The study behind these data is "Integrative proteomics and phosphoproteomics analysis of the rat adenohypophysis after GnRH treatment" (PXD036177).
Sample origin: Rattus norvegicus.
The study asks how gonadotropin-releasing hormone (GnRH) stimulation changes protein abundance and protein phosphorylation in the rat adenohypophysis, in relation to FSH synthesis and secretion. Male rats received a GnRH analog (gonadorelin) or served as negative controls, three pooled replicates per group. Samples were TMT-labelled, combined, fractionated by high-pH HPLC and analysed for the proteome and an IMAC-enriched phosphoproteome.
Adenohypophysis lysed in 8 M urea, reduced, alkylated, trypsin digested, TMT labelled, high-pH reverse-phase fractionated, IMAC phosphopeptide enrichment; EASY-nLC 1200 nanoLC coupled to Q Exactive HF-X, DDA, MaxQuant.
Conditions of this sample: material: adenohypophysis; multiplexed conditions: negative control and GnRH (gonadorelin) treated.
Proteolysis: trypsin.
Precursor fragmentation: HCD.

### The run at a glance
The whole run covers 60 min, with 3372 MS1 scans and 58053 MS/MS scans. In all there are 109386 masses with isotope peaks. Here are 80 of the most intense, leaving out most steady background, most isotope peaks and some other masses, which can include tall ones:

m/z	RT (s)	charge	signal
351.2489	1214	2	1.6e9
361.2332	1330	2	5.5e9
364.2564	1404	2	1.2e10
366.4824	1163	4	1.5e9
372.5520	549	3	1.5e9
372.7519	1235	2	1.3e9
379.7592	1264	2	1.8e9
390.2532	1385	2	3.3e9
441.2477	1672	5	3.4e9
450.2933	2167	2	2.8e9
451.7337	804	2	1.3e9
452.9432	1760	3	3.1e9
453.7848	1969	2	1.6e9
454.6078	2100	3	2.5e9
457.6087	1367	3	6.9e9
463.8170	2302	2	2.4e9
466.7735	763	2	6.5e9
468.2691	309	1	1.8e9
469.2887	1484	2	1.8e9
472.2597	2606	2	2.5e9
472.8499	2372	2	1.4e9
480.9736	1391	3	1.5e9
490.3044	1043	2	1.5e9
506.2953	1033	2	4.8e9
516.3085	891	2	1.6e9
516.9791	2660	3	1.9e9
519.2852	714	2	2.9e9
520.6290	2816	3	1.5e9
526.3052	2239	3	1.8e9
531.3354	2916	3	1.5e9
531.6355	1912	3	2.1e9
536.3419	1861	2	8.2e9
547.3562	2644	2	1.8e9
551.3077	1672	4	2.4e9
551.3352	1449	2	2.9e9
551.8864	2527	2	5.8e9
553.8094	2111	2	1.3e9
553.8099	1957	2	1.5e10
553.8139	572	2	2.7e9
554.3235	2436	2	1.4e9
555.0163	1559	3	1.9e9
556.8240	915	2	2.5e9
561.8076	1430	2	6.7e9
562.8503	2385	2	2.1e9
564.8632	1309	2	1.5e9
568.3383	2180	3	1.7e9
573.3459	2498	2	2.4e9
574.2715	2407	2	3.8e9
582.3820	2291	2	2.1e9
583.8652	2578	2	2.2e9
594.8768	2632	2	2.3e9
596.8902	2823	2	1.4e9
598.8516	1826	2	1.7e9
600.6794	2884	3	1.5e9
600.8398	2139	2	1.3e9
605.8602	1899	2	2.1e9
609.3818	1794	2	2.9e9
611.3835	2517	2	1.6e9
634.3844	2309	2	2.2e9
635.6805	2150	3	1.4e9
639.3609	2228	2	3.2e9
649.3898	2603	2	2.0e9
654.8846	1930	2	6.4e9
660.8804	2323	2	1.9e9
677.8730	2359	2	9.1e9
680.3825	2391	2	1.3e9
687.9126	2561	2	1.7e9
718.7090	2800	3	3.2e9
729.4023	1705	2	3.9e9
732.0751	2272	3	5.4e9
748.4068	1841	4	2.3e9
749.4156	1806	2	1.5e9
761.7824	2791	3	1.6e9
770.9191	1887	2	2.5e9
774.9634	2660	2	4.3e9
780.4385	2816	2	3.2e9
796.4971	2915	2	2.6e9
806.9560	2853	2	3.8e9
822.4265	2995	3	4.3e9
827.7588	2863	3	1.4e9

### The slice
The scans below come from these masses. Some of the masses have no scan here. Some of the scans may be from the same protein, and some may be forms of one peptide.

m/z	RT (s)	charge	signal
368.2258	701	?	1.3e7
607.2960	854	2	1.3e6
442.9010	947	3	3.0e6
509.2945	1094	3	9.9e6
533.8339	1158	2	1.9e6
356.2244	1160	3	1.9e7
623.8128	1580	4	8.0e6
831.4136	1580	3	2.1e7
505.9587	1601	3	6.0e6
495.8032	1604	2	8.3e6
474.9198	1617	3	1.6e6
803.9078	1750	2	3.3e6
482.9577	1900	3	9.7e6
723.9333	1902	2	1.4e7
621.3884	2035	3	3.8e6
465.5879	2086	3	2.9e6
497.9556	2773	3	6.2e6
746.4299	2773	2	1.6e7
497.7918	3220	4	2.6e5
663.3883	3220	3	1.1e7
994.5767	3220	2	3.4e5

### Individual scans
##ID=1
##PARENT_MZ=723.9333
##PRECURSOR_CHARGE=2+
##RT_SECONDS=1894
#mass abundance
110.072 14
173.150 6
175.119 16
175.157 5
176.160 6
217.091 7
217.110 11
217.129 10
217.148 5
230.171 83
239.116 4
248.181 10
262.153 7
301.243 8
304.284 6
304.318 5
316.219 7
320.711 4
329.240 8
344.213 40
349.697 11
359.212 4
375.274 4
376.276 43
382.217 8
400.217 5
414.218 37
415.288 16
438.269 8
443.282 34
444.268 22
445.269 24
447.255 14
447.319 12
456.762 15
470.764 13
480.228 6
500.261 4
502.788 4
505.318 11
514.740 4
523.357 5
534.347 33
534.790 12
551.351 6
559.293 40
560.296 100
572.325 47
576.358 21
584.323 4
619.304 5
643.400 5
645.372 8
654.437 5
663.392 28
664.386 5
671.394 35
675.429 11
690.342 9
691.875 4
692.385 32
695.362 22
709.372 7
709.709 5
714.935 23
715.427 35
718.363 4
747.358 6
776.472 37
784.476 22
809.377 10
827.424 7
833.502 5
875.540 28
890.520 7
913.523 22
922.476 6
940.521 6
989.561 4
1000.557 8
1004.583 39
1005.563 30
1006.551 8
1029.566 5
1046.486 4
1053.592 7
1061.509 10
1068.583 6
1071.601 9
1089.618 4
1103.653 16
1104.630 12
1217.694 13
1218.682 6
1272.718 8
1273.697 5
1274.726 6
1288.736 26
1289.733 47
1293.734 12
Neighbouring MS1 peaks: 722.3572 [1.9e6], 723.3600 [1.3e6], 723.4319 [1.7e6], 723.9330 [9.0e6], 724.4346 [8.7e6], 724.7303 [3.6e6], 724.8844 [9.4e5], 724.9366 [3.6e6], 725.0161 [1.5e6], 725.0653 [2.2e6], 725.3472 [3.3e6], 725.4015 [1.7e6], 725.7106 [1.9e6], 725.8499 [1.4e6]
Best candidate: [TMT6plex]-NVEVIESAK[TMT6plex] (99%)
Matched peaks: 230.171 [tag ion], 572.325 [b3], 376.276 [y1], 344.213 [b1], 1004.583 [y7], 776.472 [y5], 671.394 [b4], 715.427 [parent-NH3++], 443.282 [b2], 534.347 [y3], 875.540 [y6], 663.392 [y4], 714.935 [parent-H2O++], 784.476 [b5], 913.523 [b6], 415.288 [a2], 1103.653 [y8], 447.319 [y2], 1071.601 [b8], 1000.557 [b7], 645.372 [y4-H2O], 438.269 [y6++], 316.219 [a1], 643.400 [a4]

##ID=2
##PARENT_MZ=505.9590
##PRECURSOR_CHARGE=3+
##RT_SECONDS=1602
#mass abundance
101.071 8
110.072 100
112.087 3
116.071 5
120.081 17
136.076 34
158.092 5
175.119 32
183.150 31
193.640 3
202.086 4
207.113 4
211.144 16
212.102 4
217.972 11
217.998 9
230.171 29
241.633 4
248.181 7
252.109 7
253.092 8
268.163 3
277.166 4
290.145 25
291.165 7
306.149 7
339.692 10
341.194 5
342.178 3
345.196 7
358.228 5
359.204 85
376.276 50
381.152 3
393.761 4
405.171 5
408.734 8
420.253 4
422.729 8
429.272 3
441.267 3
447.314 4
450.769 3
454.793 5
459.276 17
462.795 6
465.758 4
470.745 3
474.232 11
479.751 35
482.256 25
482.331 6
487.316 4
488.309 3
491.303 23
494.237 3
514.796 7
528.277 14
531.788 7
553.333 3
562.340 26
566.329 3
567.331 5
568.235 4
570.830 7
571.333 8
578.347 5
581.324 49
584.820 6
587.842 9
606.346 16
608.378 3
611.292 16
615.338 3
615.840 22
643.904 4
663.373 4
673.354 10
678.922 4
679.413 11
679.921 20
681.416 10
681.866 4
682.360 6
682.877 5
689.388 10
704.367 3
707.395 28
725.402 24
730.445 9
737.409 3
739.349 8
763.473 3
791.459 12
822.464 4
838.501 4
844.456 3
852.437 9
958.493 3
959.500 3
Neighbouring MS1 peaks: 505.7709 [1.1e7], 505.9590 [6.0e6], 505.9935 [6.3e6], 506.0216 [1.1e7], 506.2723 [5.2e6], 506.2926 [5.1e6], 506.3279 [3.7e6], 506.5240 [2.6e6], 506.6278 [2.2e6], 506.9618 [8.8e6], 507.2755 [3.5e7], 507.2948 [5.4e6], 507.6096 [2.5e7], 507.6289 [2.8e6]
Best candidate: [TMT6plex]-HDVPIYADK[TMT6plex] (99%)
Matched peaks: 110.072 [Imm-H], 376.276 [y1], 581.324 [b3], 136.076 [Imm-Y], 230.171 [tag ion], 707.395 [y4-H2O], 562.340 [y3], 482.256 [b2], 725.402 [y4], 491.303 [y2], 791.459 [b5], 339.692 [b4++], 291.165 [b3++], 241.633 [b2++], 553.333 [a3]

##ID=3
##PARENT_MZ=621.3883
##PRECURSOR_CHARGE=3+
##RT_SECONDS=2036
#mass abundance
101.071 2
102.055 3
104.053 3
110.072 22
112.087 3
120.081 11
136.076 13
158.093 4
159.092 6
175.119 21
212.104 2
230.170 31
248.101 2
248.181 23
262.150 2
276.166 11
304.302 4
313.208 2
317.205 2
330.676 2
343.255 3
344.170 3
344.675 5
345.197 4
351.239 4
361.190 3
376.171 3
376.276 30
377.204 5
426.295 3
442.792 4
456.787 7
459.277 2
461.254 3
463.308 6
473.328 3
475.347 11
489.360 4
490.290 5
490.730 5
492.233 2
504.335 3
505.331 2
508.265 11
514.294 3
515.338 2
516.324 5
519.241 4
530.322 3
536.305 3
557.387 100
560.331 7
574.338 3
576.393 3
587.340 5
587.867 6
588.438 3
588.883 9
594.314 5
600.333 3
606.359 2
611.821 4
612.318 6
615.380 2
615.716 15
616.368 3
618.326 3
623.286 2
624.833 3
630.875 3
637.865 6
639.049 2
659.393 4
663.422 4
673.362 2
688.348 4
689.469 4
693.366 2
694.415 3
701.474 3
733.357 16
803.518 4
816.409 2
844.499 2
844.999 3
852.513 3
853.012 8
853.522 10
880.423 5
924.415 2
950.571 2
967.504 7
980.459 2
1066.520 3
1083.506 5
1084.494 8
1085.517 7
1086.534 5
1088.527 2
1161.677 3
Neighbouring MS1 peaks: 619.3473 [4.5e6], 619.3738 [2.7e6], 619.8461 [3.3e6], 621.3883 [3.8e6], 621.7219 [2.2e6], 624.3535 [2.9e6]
Best candidate: [TMT6plex]-K[TMT6plex]NPNFNTLVK[TMT6plex] (99%)
Matched peaks: 230.170 [tag ion], 376.276 [y1], 615.716 [parent-NH3+++], 120.081 [Imm-F], 475.347 [y2], 456.787 [b4++], 637.865 [b7++], 587.340 [b6++], 803.518 [y5], 351.239 [b2++], 689.469 [y4], 530.322 [b5++], 701.474 [b2], 694.415 [b8++], 1161.677 [y8], 588.438 [y3], 615.380 [parent-H2O+++], 950.571 [y6]

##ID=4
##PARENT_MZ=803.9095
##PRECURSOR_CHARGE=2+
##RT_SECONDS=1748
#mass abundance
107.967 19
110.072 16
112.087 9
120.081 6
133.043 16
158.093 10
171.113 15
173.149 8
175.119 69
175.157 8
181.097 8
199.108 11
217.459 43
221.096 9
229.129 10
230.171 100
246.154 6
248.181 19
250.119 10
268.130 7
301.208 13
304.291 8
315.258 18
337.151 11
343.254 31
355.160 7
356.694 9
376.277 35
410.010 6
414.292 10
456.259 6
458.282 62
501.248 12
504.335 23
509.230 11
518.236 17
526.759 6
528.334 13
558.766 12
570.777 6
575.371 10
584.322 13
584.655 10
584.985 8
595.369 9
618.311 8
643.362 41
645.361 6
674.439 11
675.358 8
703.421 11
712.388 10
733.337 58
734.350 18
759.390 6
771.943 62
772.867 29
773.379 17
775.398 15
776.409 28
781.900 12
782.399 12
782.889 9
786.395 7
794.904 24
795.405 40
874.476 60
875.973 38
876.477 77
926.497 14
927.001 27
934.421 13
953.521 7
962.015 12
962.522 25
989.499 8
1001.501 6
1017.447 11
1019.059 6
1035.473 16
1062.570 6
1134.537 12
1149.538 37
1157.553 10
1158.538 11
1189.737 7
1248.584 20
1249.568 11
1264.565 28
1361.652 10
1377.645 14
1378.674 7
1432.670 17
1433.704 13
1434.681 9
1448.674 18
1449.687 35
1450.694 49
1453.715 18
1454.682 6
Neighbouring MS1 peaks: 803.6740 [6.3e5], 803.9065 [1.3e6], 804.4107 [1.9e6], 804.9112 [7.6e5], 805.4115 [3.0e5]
Best candidate: [TMT6plex]-LDC[Carbamidomethyl]DSNTVNLAR (99%)
Matched peaks: 230.171 [tag ion], 175.119 [y1], 458.282 [b2], 874.476 [y8], 733.337 [b4], 795.405 [parent-NH3++], 1149.538 [y10], 343.254 [b1], 1264.565 [y11], 794.904 [parent-H2O++], 1248.584 [b9], 315.258 [a1], 1432.670 [b11], 133.043 [Imm-C(cam)], 1035.473 [b7], 934.421 [b6], 1134.537 [b8], 1017.447 [b7-H2O], 158.093 [y1-NH3], 229.129 [y2-NH3], 1361.652 [b10], 112.087 [Imm-R-NH3], 989.499 [y9], 618.311 [b3], 246.154 [y2], 456.259 [y4-NH3]

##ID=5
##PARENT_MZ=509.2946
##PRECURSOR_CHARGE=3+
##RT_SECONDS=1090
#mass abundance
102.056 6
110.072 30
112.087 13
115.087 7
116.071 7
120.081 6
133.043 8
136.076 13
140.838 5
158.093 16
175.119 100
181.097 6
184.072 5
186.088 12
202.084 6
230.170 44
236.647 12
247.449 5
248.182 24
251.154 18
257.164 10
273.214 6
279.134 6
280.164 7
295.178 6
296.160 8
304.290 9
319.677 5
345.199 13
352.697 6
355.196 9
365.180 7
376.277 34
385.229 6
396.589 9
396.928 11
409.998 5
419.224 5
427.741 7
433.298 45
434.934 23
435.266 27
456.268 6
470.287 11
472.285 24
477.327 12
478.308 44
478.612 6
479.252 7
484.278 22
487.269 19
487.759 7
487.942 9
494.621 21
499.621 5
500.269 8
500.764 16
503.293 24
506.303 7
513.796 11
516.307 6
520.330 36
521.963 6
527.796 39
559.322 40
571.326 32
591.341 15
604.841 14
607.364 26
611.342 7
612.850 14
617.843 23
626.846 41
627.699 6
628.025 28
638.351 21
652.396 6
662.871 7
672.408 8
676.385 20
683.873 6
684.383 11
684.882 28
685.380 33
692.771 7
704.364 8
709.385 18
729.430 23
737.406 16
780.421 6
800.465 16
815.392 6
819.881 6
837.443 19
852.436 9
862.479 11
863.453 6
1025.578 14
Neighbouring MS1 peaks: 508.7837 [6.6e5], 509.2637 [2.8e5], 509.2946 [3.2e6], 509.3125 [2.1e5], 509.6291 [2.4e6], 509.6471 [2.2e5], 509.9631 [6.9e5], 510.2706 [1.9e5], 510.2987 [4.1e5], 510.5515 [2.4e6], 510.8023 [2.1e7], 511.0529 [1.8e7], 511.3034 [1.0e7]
Best candidate: [TMT6plex]-DRPGAAGISPTVR (99%)
Matched peaks: 175.119 [y1], 230.170 [tag ion], 626.846 [b11++], 559.322 [y5], 527.796 [b9++], 503.293 [parent-H2O+++], 472.285 [y4], 617.843 [b11-H2O++], 729.430 [y7], 484.278 [b8++], 638.351 [b4-NH3], 676.385 [b12++], 837.443 [b7-NH3], 251.154 [b2++], 709.385 [b5-NH3], 800.465 [y8], 158.093 [y1-NH3], 591.341 [y12++], 1025.578 [y11], 112.087 [Imm-R-NH3], 345.199 [b1], 236.647 [y4++], 257.164 [y2-NH3], 355.196 [b5-NH3++], 672.408 [y6], 427.741 [b7++], 280.164 [y5++], 780.421 [b6-NH3], 419.224 [b7-NH3++], 319.677 [b4-NH3++]

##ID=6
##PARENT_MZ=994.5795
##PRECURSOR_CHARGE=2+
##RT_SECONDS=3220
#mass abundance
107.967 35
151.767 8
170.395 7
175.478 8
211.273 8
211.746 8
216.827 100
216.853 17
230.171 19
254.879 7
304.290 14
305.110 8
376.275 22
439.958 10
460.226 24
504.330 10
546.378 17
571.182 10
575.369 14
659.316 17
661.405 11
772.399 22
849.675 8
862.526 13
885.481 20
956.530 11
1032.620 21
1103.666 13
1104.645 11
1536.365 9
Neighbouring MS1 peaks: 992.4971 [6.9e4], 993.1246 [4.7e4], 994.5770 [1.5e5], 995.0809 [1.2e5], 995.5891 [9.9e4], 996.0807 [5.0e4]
Best candidate: [TMT6plex]-DDGAAILAAVSSIAQK[TMT6plex] (99%)
Matched peaks: 460.226 [b2], 376.275 [y1], 772.399 [b6], 1032.620 [y8], 885.481 [b7], 230.171 [tag ion], 659.316 [b5], 575.369 [y3], 1103.666 [y9], 862.526 [y6], 956.530 [b8], 504.330 [y2]

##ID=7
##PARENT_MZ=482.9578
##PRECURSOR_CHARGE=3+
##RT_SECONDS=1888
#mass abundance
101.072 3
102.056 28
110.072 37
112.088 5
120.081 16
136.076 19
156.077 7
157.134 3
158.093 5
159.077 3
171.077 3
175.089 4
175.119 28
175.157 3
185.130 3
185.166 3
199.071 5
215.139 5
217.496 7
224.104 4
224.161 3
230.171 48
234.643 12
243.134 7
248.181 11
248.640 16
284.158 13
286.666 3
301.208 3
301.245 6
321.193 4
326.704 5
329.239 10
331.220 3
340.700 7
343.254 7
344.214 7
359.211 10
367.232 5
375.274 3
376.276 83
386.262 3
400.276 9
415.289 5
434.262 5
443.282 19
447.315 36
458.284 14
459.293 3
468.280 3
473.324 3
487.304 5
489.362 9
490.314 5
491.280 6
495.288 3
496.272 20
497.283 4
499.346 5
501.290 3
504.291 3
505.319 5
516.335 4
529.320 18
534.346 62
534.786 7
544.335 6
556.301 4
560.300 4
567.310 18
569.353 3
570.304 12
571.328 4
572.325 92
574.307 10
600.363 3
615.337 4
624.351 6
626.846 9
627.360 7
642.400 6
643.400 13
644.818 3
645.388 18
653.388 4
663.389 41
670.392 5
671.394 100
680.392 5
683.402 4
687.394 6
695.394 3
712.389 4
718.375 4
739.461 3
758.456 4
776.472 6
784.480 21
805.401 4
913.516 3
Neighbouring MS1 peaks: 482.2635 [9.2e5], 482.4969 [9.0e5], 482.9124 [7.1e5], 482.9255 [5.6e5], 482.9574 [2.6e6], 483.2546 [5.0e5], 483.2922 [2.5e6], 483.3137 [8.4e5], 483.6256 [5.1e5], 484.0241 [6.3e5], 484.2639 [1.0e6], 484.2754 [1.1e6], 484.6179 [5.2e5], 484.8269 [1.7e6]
Same neutral mass as scan 1, in a different charge state and at about the same time. The peaks in common include that scan's b4, b5, b6, y1, y2, y3, y4 and y5.
Best candidate: [TMT6plex]-NVEVIESAK[TMT6plex] (99%)
Matched peaks: 671.394 [b4], 572.325 [b3], 376.276 [y1], 534.346 [y3], 230.171 [tag ion], 663.389 [y4], 447.315 [y2], 102.056 [Imm-E], 784.480 [b5], 443.282 [b2], 643.400 [a4], 344.214 [b1], 243.134 [IE internal], 544.335 [a3], 776.472 [y5], 215.139 [IE-CO internal], 415.289 [a2], 516.335 [y3-H2O], 758.456 [y5-H2O], 653.388 [b4-H2O], 224.161 [y2++], 159.077 [SA internal], 913.516 [b6]

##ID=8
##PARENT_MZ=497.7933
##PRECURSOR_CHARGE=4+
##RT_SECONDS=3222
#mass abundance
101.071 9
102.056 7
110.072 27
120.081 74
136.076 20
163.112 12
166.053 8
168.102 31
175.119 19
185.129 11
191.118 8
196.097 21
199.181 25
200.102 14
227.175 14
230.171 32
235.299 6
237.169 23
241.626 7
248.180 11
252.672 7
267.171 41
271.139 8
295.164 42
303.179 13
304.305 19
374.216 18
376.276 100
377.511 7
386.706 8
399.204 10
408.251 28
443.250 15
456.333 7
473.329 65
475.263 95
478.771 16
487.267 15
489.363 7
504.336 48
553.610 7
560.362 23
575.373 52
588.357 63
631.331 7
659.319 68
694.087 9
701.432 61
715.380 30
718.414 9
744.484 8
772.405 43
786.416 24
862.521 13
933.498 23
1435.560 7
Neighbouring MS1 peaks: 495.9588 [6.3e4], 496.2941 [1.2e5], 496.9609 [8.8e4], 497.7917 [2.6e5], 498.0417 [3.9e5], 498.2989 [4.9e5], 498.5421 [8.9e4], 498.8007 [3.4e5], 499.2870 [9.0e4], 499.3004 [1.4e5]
The same neutral mass as scan 6, at another charge and at about the same time. Recurring here: scan 6's b5, b6, y1, y2, y3 and y6.
Best candidate: [TMT6plex]-DDGAAILAAVSSIAQK[TMT6plex] (90%)
Matched peaks: 376.276 [y1], 659.319 [b5], 575.373 [y3], 504.336 [y2], 772.405 [b6], 230.171 [tag ion], 200.102 [GAA internal], 862.521 [y6], 101.071 [Imm-Q], 252.672 [y2++]

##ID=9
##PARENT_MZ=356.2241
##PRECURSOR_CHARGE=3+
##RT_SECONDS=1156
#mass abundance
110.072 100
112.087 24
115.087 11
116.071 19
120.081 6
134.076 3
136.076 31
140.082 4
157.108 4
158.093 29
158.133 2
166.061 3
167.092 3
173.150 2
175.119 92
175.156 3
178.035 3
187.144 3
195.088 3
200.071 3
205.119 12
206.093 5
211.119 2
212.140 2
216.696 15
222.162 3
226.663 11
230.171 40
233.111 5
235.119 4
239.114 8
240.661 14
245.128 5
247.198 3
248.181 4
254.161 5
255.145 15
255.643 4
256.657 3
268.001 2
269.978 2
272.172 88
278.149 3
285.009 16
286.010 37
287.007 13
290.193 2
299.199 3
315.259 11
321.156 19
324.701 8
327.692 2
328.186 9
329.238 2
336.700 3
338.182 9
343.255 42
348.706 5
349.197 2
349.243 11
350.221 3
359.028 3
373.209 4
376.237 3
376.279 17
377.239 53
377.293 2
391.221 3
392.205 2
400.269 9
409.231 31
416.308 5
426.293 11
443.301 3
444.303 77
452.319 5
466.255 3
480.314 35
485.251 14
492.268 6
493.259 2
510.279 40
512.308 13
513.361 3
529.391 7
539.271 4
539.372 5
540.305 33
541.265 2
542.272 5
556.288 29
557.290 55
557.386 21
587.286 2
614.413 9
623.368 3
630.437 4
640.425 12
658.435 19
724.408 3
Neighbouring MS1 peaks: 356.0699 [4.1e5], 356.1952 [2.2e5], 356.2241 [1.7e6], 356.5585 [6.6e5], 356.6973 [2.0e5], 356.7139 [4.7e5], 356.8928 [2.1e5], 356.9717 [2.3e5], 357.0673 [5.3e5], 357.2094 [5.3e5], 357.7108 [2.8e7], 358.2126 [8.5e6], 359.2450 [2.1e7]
Best candidate: [TMT6plex]-ITITHPR (99%)
Matched peaks: 110.072 [Imm-H], 175.119 [y1], 272.172 [y2], 444.303 [b2], 343.255 [b1], 510.279 [y4], 230.171 [tag ion], 409.231 [y3], 158.093 [y1-NH3], 112.087 [Imm-R-NH3], 557.386 [b3], 658.435 [b4], 255.145 [y2-NH3], 640.425 [b4-H2O], 205.119 [y3++], 426.293 [b2-H2O], 315.259 [a1], 239.114 [TH internal], 529.391 [a3], 492.268 [y4-H2O], 254.161 [y2-H2O], 539.372 [b3-H2O], 416.308 [a2], 157.108 [y1-H2O], 255.643 [y4++], 235.119 [HP internal], 630.437 [a4], 350.221 [parent-H2O+++], 724.408 [y6], 391.221 [y3-H2O], 623.368 [y5], 392.205 [y3-NH3], 211.119 [TH-CO internal]

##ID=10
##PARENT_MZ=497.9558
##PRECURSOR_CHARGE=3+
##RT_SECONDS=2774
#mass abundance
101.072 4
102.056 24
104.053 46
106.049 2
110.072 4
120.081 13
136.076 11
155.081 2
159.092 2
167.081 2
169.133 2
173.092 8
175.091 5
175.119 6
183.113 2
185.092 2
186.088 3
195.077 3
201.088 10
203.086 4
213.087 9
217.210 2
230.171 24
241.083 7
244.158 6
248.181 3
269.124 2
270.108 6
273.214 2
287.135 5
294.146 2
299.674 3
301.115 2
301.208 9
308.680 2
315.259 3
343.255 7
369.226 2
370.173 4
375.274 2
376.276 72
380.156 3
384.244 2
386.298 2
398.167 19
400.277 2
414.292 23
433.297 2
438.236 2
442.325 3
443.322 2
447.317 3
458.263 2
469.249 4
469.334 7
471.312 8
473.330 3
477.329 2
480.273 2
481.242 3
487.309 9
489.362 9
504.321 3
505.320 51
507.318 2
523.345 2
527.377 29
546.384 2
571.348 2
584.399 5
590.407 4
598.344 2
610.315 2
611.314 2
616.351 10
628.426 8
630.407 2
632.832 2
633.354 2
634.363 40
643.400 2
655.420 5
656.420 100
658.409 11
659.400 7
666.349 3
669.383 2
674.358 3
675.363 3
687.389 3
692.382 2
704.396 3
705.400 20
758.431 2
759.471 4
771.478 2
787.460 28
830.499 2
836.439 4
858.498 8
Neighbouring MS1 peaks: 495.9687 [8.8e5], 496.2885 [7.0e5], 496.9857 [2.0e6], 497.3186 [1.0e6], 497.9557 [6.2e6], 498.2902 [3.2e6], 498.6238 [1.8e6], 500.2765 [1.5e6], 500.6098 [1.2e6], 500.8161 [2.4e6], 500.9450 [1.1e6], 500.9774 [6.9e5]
Best candidate: [TMT6plex]-ALLEMAEEK[TMT6plex] (99%)
Matched peaks: 656.420 [b4], 376.276 [y1], 505.320 [y2], 104.053 [Imm-M], 634.363 [y3], 527.377 [b3], 787.460 [b5], 102.056 [Imm-E], 230.171 [tag ion], 414.292 [b2], 705.400 [y4], 616.351 [y3-H2O], 201.088 [AE internal], 487.309 [y2-H2O], 301.208 [b1], 173.092 [AE-CO internal], 858.498 [b6], 628.426 [a4], 244.158 [y2-H2O++], 175.091 [MA-CO internal], 759.471 [a5], 836.439 [y5], 203.086 [MA internal], 687.389 [y4-H2O], 830.499 [a6], 273.214 [a1], 308.680 [y3-H2O++], 386.298 [a2]

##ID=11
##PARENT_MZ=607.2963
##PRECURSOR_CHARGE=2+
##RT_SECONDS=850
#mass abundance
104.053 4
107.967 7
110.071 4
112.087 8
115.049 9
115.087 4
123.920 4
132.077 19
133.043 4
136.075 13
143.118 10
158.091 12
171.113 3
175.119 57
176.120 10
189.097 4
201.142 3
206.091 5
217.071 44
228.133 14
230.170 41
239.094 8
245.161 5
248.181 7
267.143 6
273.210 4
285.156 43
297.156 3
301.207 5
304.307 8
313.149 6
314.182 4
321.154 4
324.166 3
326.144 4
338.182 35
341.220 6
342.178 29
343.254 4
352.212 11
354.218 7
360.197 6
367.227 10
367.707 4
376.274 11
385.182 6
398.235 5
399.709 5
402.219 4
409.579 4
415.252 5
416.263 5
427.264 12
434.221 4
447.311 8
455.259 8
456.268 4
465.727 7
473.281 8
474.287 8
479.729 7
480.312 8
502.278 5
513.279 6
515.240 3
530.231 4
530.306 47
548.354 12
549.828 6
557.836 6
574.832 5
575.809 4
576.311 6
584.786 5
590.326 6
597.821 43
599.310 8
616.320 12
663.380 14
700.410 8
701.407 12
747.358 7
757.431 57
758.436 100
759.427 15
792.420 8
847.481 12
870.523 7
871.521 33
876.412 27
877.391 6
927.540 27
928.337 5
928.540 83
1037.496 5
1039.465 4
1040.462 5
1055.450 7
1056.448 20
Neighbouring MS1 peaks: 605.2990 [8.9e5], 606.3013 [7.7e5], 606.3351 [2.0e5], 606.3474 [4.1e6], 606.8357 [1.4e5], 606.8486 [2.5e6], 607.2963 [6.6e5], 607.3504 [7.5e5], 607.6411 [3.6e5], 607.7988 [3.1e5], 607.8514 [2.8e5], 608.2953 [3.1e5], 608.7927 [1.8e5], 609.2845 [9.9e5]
Best candidate: [TMT6plex]-NASNMEYR (98%)
Matched peaks: 175.119 [y1], 230.170 [tag ion], 338.182 [y2], 876.412 [b6], 136.075 [Imm-Y], 158.091 [y1-NH3], 616.320 [b4], 176.120 [y1 13C], 474.287 [a3], 112.087 [Imm-R-NH3], 599.310 [b4-NH3], 747.358 [b5], 1040.462 [b7 13C], 502.278 [b3], 415.252 [b2], 321.154 [y2-NH3], 1039.465 [b7], 104.053 [Imm-M]

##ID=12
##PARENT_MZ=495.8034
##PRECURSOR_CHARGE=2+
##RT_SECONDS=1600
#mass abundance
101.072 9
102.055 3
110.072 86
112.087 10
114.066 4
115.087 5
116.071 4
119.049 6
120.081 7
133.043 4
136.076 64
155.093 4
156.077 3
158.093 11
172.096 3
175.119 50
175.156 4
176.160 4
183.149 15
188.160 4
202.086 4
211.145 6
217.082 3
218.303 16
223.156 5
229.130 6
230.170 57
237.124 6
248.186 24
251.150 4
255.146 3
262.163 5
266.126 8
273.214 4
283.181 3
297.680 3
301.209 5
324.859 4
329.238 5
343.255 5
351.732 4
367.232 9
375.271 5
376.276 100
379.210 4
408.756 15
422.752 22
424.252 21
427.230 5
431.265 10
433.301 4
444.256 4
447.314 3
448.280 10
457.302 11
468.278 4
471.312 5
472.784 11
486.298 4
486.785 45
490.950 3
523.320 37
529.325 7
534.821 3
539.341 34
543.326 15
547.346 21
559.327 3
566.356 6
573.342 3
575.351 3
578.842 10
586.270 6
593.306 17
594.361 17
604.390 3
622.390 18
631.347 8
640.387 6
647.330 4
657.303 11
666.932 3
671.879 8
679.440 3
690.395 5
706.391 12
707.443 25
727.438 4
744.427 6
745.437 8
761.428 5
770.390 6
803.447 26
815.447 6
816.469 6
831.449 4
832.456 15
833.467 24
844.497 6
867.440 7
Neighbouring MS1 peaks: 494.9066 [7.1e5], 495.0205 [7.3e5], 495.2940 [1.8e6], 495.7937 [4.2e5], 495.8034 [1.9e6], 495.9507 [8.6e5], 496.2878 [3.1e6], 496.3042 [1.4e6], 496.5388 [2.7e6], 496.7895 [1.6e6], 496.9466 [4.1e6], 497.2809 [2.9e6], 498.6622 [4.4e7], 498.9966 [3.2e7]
Best candidate: [TMT6plex]-AFVPTAR (70%) / something else (30%)
Matched peaks: 230.170 [tag ion], 175.119 [y1], 547.346 [b3], 543.326 [y5], 158.093 [y1-NH3], 448.280 [b2], 112.087 [Imm-R-NH3], 745.437 [b5], 120.081 [Imm-F], 529.325 [b3-H2O], 816.469 [b6], 229.130 [y2-NH3], 301.209 [b1], 690.395 [y6], 427.230 [y4-NH3], 727.438 [b5-H2O], 444.256 [y4], 273.214 [a1]

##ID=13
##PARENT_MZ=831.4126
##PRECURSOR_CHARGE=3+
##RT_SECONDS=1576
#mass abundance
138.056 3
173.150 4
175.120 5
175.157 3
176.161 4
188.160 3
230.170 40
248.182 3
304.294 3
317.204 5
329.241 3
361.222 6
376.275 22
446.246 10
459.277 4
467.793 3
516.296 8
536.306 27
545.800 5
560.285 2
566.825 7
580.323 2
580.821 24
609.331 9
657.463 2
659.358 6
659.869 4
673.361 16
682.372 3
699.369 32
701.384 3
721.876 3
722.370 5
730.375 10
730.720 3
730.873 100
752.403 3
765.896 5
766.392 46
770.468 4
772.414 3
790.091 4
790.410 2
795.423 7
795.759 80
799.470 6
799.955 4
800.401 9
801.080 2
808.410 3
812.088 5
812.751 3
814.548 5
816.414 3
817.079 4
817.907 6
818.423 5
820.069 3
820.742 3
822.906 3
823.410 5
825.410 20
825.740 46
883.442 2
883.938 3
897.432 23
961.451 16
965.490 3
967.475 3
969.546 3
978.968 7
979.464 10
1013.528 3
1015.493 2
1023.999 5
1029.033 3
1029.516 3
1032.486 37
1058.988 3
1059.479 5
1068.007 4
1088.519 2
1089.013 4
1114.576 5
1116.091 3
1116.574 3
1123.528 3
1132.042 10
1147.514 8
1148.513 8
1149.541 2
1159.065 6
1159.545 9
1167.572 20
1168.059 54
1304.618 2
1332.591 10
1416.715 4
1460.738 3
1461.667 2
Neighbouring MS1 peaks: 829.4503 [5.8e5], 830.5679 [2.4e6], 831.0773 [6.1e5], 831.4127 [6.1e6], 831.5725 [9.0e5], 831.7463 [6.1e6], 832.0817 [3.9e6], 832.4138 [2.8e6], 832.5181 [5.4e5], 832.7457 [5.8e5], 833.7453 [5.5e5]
Best candidate: [TMT6plex]-SENK[TMT6plex]NEGQDAMMYC[Carbamidomethyl]K[TMT6plex] (99%)
Matched peaks: 730.873 [b9++], 825.740 [parent-NH3+++], 766.392 [b10++], 230.170 [tag ion], 1032.486 [y6], 699.369 [y3], 536.306 [y2], 580.821 [b6++], 897.432 [b12++], 376.275 [y1], 825.410 [parent-H2O+++], 961.451 [y5], 673.361 [b8++], 979.464 [b13++ 13C], 1332.591 [y9], 446.246 [b2], 609.331 [b7++], 516.296 [b5++], 1148.513 [y7 13C], 1147.514 [y7], 978.968 [b13++], 823.410 [b11-H2O++ 13C], 1023.999 [y13++], 317.204 [b1], 459.277 [b4++], 1089.013 [y14++ 13C], 721.876 [b9-H2O++], 1460.738 [b9], 822.906 [b11-H2O++], 1058.988 [b14++], 1015.493 [y13-NH3++], 560.285 [b3], 1088.519 [y14++]

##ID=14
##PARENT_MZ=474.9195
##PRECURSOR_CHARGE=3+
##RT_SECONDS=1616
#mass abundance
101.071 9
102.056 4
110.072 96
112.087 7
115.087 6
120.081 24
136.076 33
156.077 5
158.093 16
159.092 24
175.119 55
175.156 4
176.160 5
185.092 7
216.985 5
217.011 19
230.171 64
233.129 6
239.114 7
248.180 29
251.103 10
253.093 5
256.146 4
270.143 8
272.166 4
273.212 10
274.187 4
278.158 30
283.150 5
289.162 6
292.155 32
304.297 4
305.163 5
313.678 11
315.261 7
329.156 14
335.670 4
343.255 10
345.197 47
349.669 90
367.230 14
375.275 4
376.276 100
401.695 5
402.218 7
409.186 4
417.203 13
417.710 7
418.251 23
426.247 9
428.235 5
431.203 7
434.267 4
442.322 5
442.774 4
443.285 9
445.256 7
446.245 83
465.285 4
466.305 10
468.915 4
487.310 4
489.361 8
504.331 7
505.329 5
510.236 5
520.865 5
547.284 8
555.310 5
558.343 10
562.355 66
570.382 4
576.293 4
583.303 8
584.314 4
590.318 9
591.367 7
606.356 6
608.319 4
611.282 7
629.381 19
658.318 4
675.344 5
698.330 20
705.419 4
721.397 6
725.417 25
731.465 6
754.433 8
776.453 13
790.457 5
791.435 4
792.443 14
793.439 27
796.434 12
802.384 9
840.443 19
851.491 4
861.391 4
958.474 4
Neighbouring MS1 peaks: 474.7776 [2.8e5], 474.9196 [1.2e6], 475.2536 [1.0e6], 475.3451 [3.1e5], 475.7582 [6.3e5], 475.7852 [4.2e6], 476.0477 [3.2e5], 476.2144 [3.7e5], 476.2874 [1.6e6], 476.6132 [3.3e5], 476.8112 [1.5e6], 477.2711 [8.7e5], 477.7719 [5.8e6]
Best candidate: [TMT6plex]-N[Deamidated]THDYWK[TMT6plex] (99%)
Matched peaks: 376.276 [y1], 110.072 [Imm-H], 349.669 [b4++], 446.245 [b2], 562.355 [y2], 230.171 [tag ion], 345.197 [b1], 136.076 [Imm-Y], 292.155 [b3++], 725.417 [y3], 159.092 [Imm-W], 418.251 [a2], 698.330 [b4], 840.443 [y4], 583.303 [b3], 431.203 [b5++], 239.114 [TH internal], 428.235 [b2-H2O], 555.310 [a3], 253.093 [HD internal], 283.150 [b3-H2O++], 861.391 [b5], 468.915 [parent-H2O+++]

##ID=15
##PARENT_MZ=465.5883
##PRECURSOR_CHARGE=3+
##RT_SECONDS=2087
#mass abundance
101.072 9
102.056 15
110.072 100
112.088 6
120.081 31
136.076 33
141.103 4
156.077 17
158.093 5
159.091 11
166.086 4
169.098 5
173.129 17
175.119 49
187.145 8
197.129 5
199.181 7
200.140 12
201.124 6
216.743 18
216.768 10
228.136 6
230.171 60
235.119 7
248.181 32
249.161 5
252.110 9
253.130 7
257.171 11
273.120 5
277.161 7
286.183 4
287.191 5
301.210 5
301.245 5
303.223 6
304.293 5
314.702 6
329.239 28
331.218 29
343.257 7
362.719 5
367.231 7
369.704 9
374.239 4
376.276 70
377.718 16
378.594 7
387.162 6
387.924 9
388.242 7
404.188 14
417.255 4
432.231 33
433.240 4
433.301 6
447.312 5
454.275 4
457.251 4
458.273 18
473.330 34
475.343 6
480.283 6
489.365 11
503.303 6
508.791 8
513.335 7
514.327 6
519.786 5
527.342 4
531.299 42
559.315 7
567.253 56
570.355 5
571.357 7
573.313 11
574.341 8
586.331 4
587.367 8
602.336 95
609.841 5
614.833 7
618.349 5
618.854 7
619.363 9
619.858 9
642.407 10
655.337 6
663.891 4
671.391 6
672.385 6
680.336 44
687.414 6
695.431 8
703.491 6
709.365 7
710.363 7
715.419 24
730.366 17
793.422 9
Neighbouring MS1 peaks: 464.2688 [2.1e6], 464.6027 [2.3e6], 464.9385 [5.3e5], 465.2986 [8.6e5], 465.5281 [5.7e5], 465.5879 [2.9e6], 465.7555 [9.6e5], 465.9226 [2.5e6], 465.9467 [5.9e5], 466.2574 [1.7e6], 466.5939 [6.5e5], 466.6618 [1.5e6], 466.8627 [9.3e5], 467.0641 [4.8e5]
Best candidate: [TMT6plex]-SDVAILYNDR (99%)
Matched peaks: 602.336 [b4], 230.171 [tag ion], 567.253 [y4], 175.119 [y1], 680.336 [y5], 531.299 [b3], 136.076 [Imm-Y], 432.231 [b2], 715.419 [b5], 404.188 [y3], 793.422 [y6], 574.341 [a4], 387.162 [y3-NH3], 503.303 [a3], 112.088 [Imm-R-NH3], 273.120 [y2-NH3], 158.093 [y1-NH3]

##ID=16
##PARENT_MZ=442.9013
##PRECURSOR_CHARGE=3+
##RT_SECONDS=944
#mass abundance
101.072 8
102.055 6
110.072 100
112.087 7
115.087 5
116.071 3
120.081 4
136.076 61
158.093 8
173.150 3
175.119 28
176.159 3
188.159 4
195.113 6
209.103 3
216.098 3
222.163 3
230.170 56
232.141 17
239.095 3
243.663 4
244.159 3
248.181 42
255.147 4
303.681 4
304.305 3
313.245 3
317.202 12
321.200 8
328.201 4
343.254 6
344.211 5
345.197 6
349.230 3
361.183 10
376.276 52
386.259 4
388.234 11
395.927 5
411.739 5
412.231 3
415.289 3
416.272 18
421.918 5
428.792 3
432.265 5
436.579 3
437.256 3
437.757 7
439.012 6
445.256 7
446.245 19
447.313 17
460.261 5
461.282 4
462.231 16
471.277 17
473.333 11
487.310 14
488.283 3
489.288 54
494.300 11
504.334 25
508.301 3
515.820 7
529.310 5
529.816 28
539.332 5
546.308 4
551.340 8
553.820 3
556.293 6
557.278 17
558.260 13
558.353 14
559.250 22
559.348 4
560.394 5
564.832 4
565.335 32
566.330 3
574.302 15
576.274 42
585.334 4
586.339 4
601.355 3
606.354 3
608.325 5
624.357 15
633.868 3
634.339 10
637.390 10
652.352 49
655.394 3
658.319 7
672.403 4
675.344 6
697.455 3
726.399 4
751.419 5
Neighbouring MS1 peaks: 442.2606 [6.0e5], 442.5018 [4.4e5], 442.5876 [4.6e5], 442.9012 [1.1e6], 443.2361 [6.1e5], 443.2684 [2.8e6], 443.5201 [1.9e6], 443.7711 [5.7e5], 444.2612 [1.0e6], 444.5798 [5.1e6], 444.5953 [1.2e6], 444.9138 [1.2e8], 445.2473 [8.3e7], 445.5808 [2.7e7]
Best candidate: [TMT6plex]-SATYVNTEGR (99%)
Matched peaks: 136.076 [Imm-Y], 230.170 [tag ion], 489.288 [b3], 652.352 [b4], 576.274 [y5], 175.119 [y1], 559.250 [y5-NH3], 232.141 [y2], 471.277 [b3-H2O], 462.231 [y4], 624.357 [a4], 558.260 [y5-H2O], 317.202 [b1], 634.339 [b4-H2O], 361.183 [y3], 158.093 [y1-NH3], 112.087 [Imm-R-NH3], 658.319 [y6-NH3], 675.344 [y6], 102.055 [Imm-E], 751.419 [b5]

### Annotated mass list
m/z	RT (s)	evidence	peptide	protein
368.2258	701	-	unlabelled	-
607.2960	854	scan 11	[TMT6plex]-NASNMEYR	Nptn
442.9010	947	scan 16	[TMT6plex]-SATYVNTEGR	Ndufs1
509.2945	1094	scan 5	[TMT6plex]-DRPGAAGISPTVR	Ralgdsl3
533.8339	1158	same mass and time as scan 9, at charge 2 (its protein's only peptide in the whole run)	[TMT6plex]-ITITHPR	Pcsk5 (rests on one peptide)
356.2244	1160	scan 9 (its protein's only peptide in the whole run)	[TMT6plex]-ITITHPR	Pcsk5 (rests on one peptide)
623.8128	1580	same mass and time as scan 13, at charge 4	[TMT6plex]-SENK[TMT6plex]NEGQDAMMYC[Carbamidomethyl]K[TMT6plex]	Nptn
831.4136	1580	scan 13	[TMT6plex]-SENK[TMT6plex]NEGQDAMMYC[Carbamidomethyl]K[TMT6plex]	Nptn
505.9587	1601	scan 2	[TMT6plex]-HDVPIYADK[TMT6plex]	Ppa1
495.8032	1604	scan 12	[TMT6plex]-AFVPTAR (uncertain)	Ralgdsl3, if the peptide is right
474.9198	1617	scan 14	[TMT6plex]-N[Deamidated]THDYWK[TMT6plex]	Ppa1
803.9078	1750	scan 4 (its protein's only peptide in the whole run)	[TMT6plex]-LDC[Carbamidomethyl]DSNTVNLAR	Rnf146 (rests on one peptide)
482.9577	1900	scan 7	[TMT6plex]-NVEVIESAK[TMT6plex]	Ap3b1
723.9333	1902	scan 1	[TMT6plex]-NVEVIESAK[TMT6plex]	Ap3b1
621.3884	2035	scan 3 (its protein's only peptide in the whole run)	[TMT6plex]-K[TMT6plex]NPNFNTLVK[TMT6plex]	Otof (rests on one peptide)
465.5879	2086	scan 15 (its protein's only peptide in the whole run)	[TMT6plex]-SDVAILYNDR	Pde1a (rests on one peptide)
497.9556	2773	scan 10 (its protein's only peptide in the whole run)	[TMT6plex]-ALLEMAEEK[TMT6plex]	Txlna (rests on one peptide)
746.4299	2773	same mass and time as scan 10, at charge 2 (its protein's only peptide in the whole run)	[TMT6plex]-ALLEMAEEK[TMT6plex]	Txlna (rests on one peptide)
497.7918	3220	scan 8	[TMT6plex]-DDGAAILAAVSSIAQK[TMT6plex]	Ndufs1
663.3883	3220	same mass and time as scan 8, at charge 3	[TMT6plex]-DDGAAILAAVSSIAQK[TMT6plex]	Ndufs1
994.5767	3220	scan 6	[TMT6plex]-DDGAAILAAVSSIAQK[TMT6plex]	Ndufs1

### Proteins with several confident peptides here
- Scans 2 and 14: 2 peptides of inorganic diphosphatase (Ppa1, Q499R7). These scans cover residues 75-83 and 264-270 of its 331 residues.
- Scans 6, 8 and 16: 2 peptides of NADH-ubiquinone oxidoreductase 75 kDa subunit, mitochondrial (Ndufs1, Q66HF1). These scans cover residues 484-499 and 593-602 of its 727 residues.
- Scans 11 and 13: 2 peptides of Neuroplastin (Nptn, P97546). These scans cover residues 196-203 and 245-259 of its 393 residues.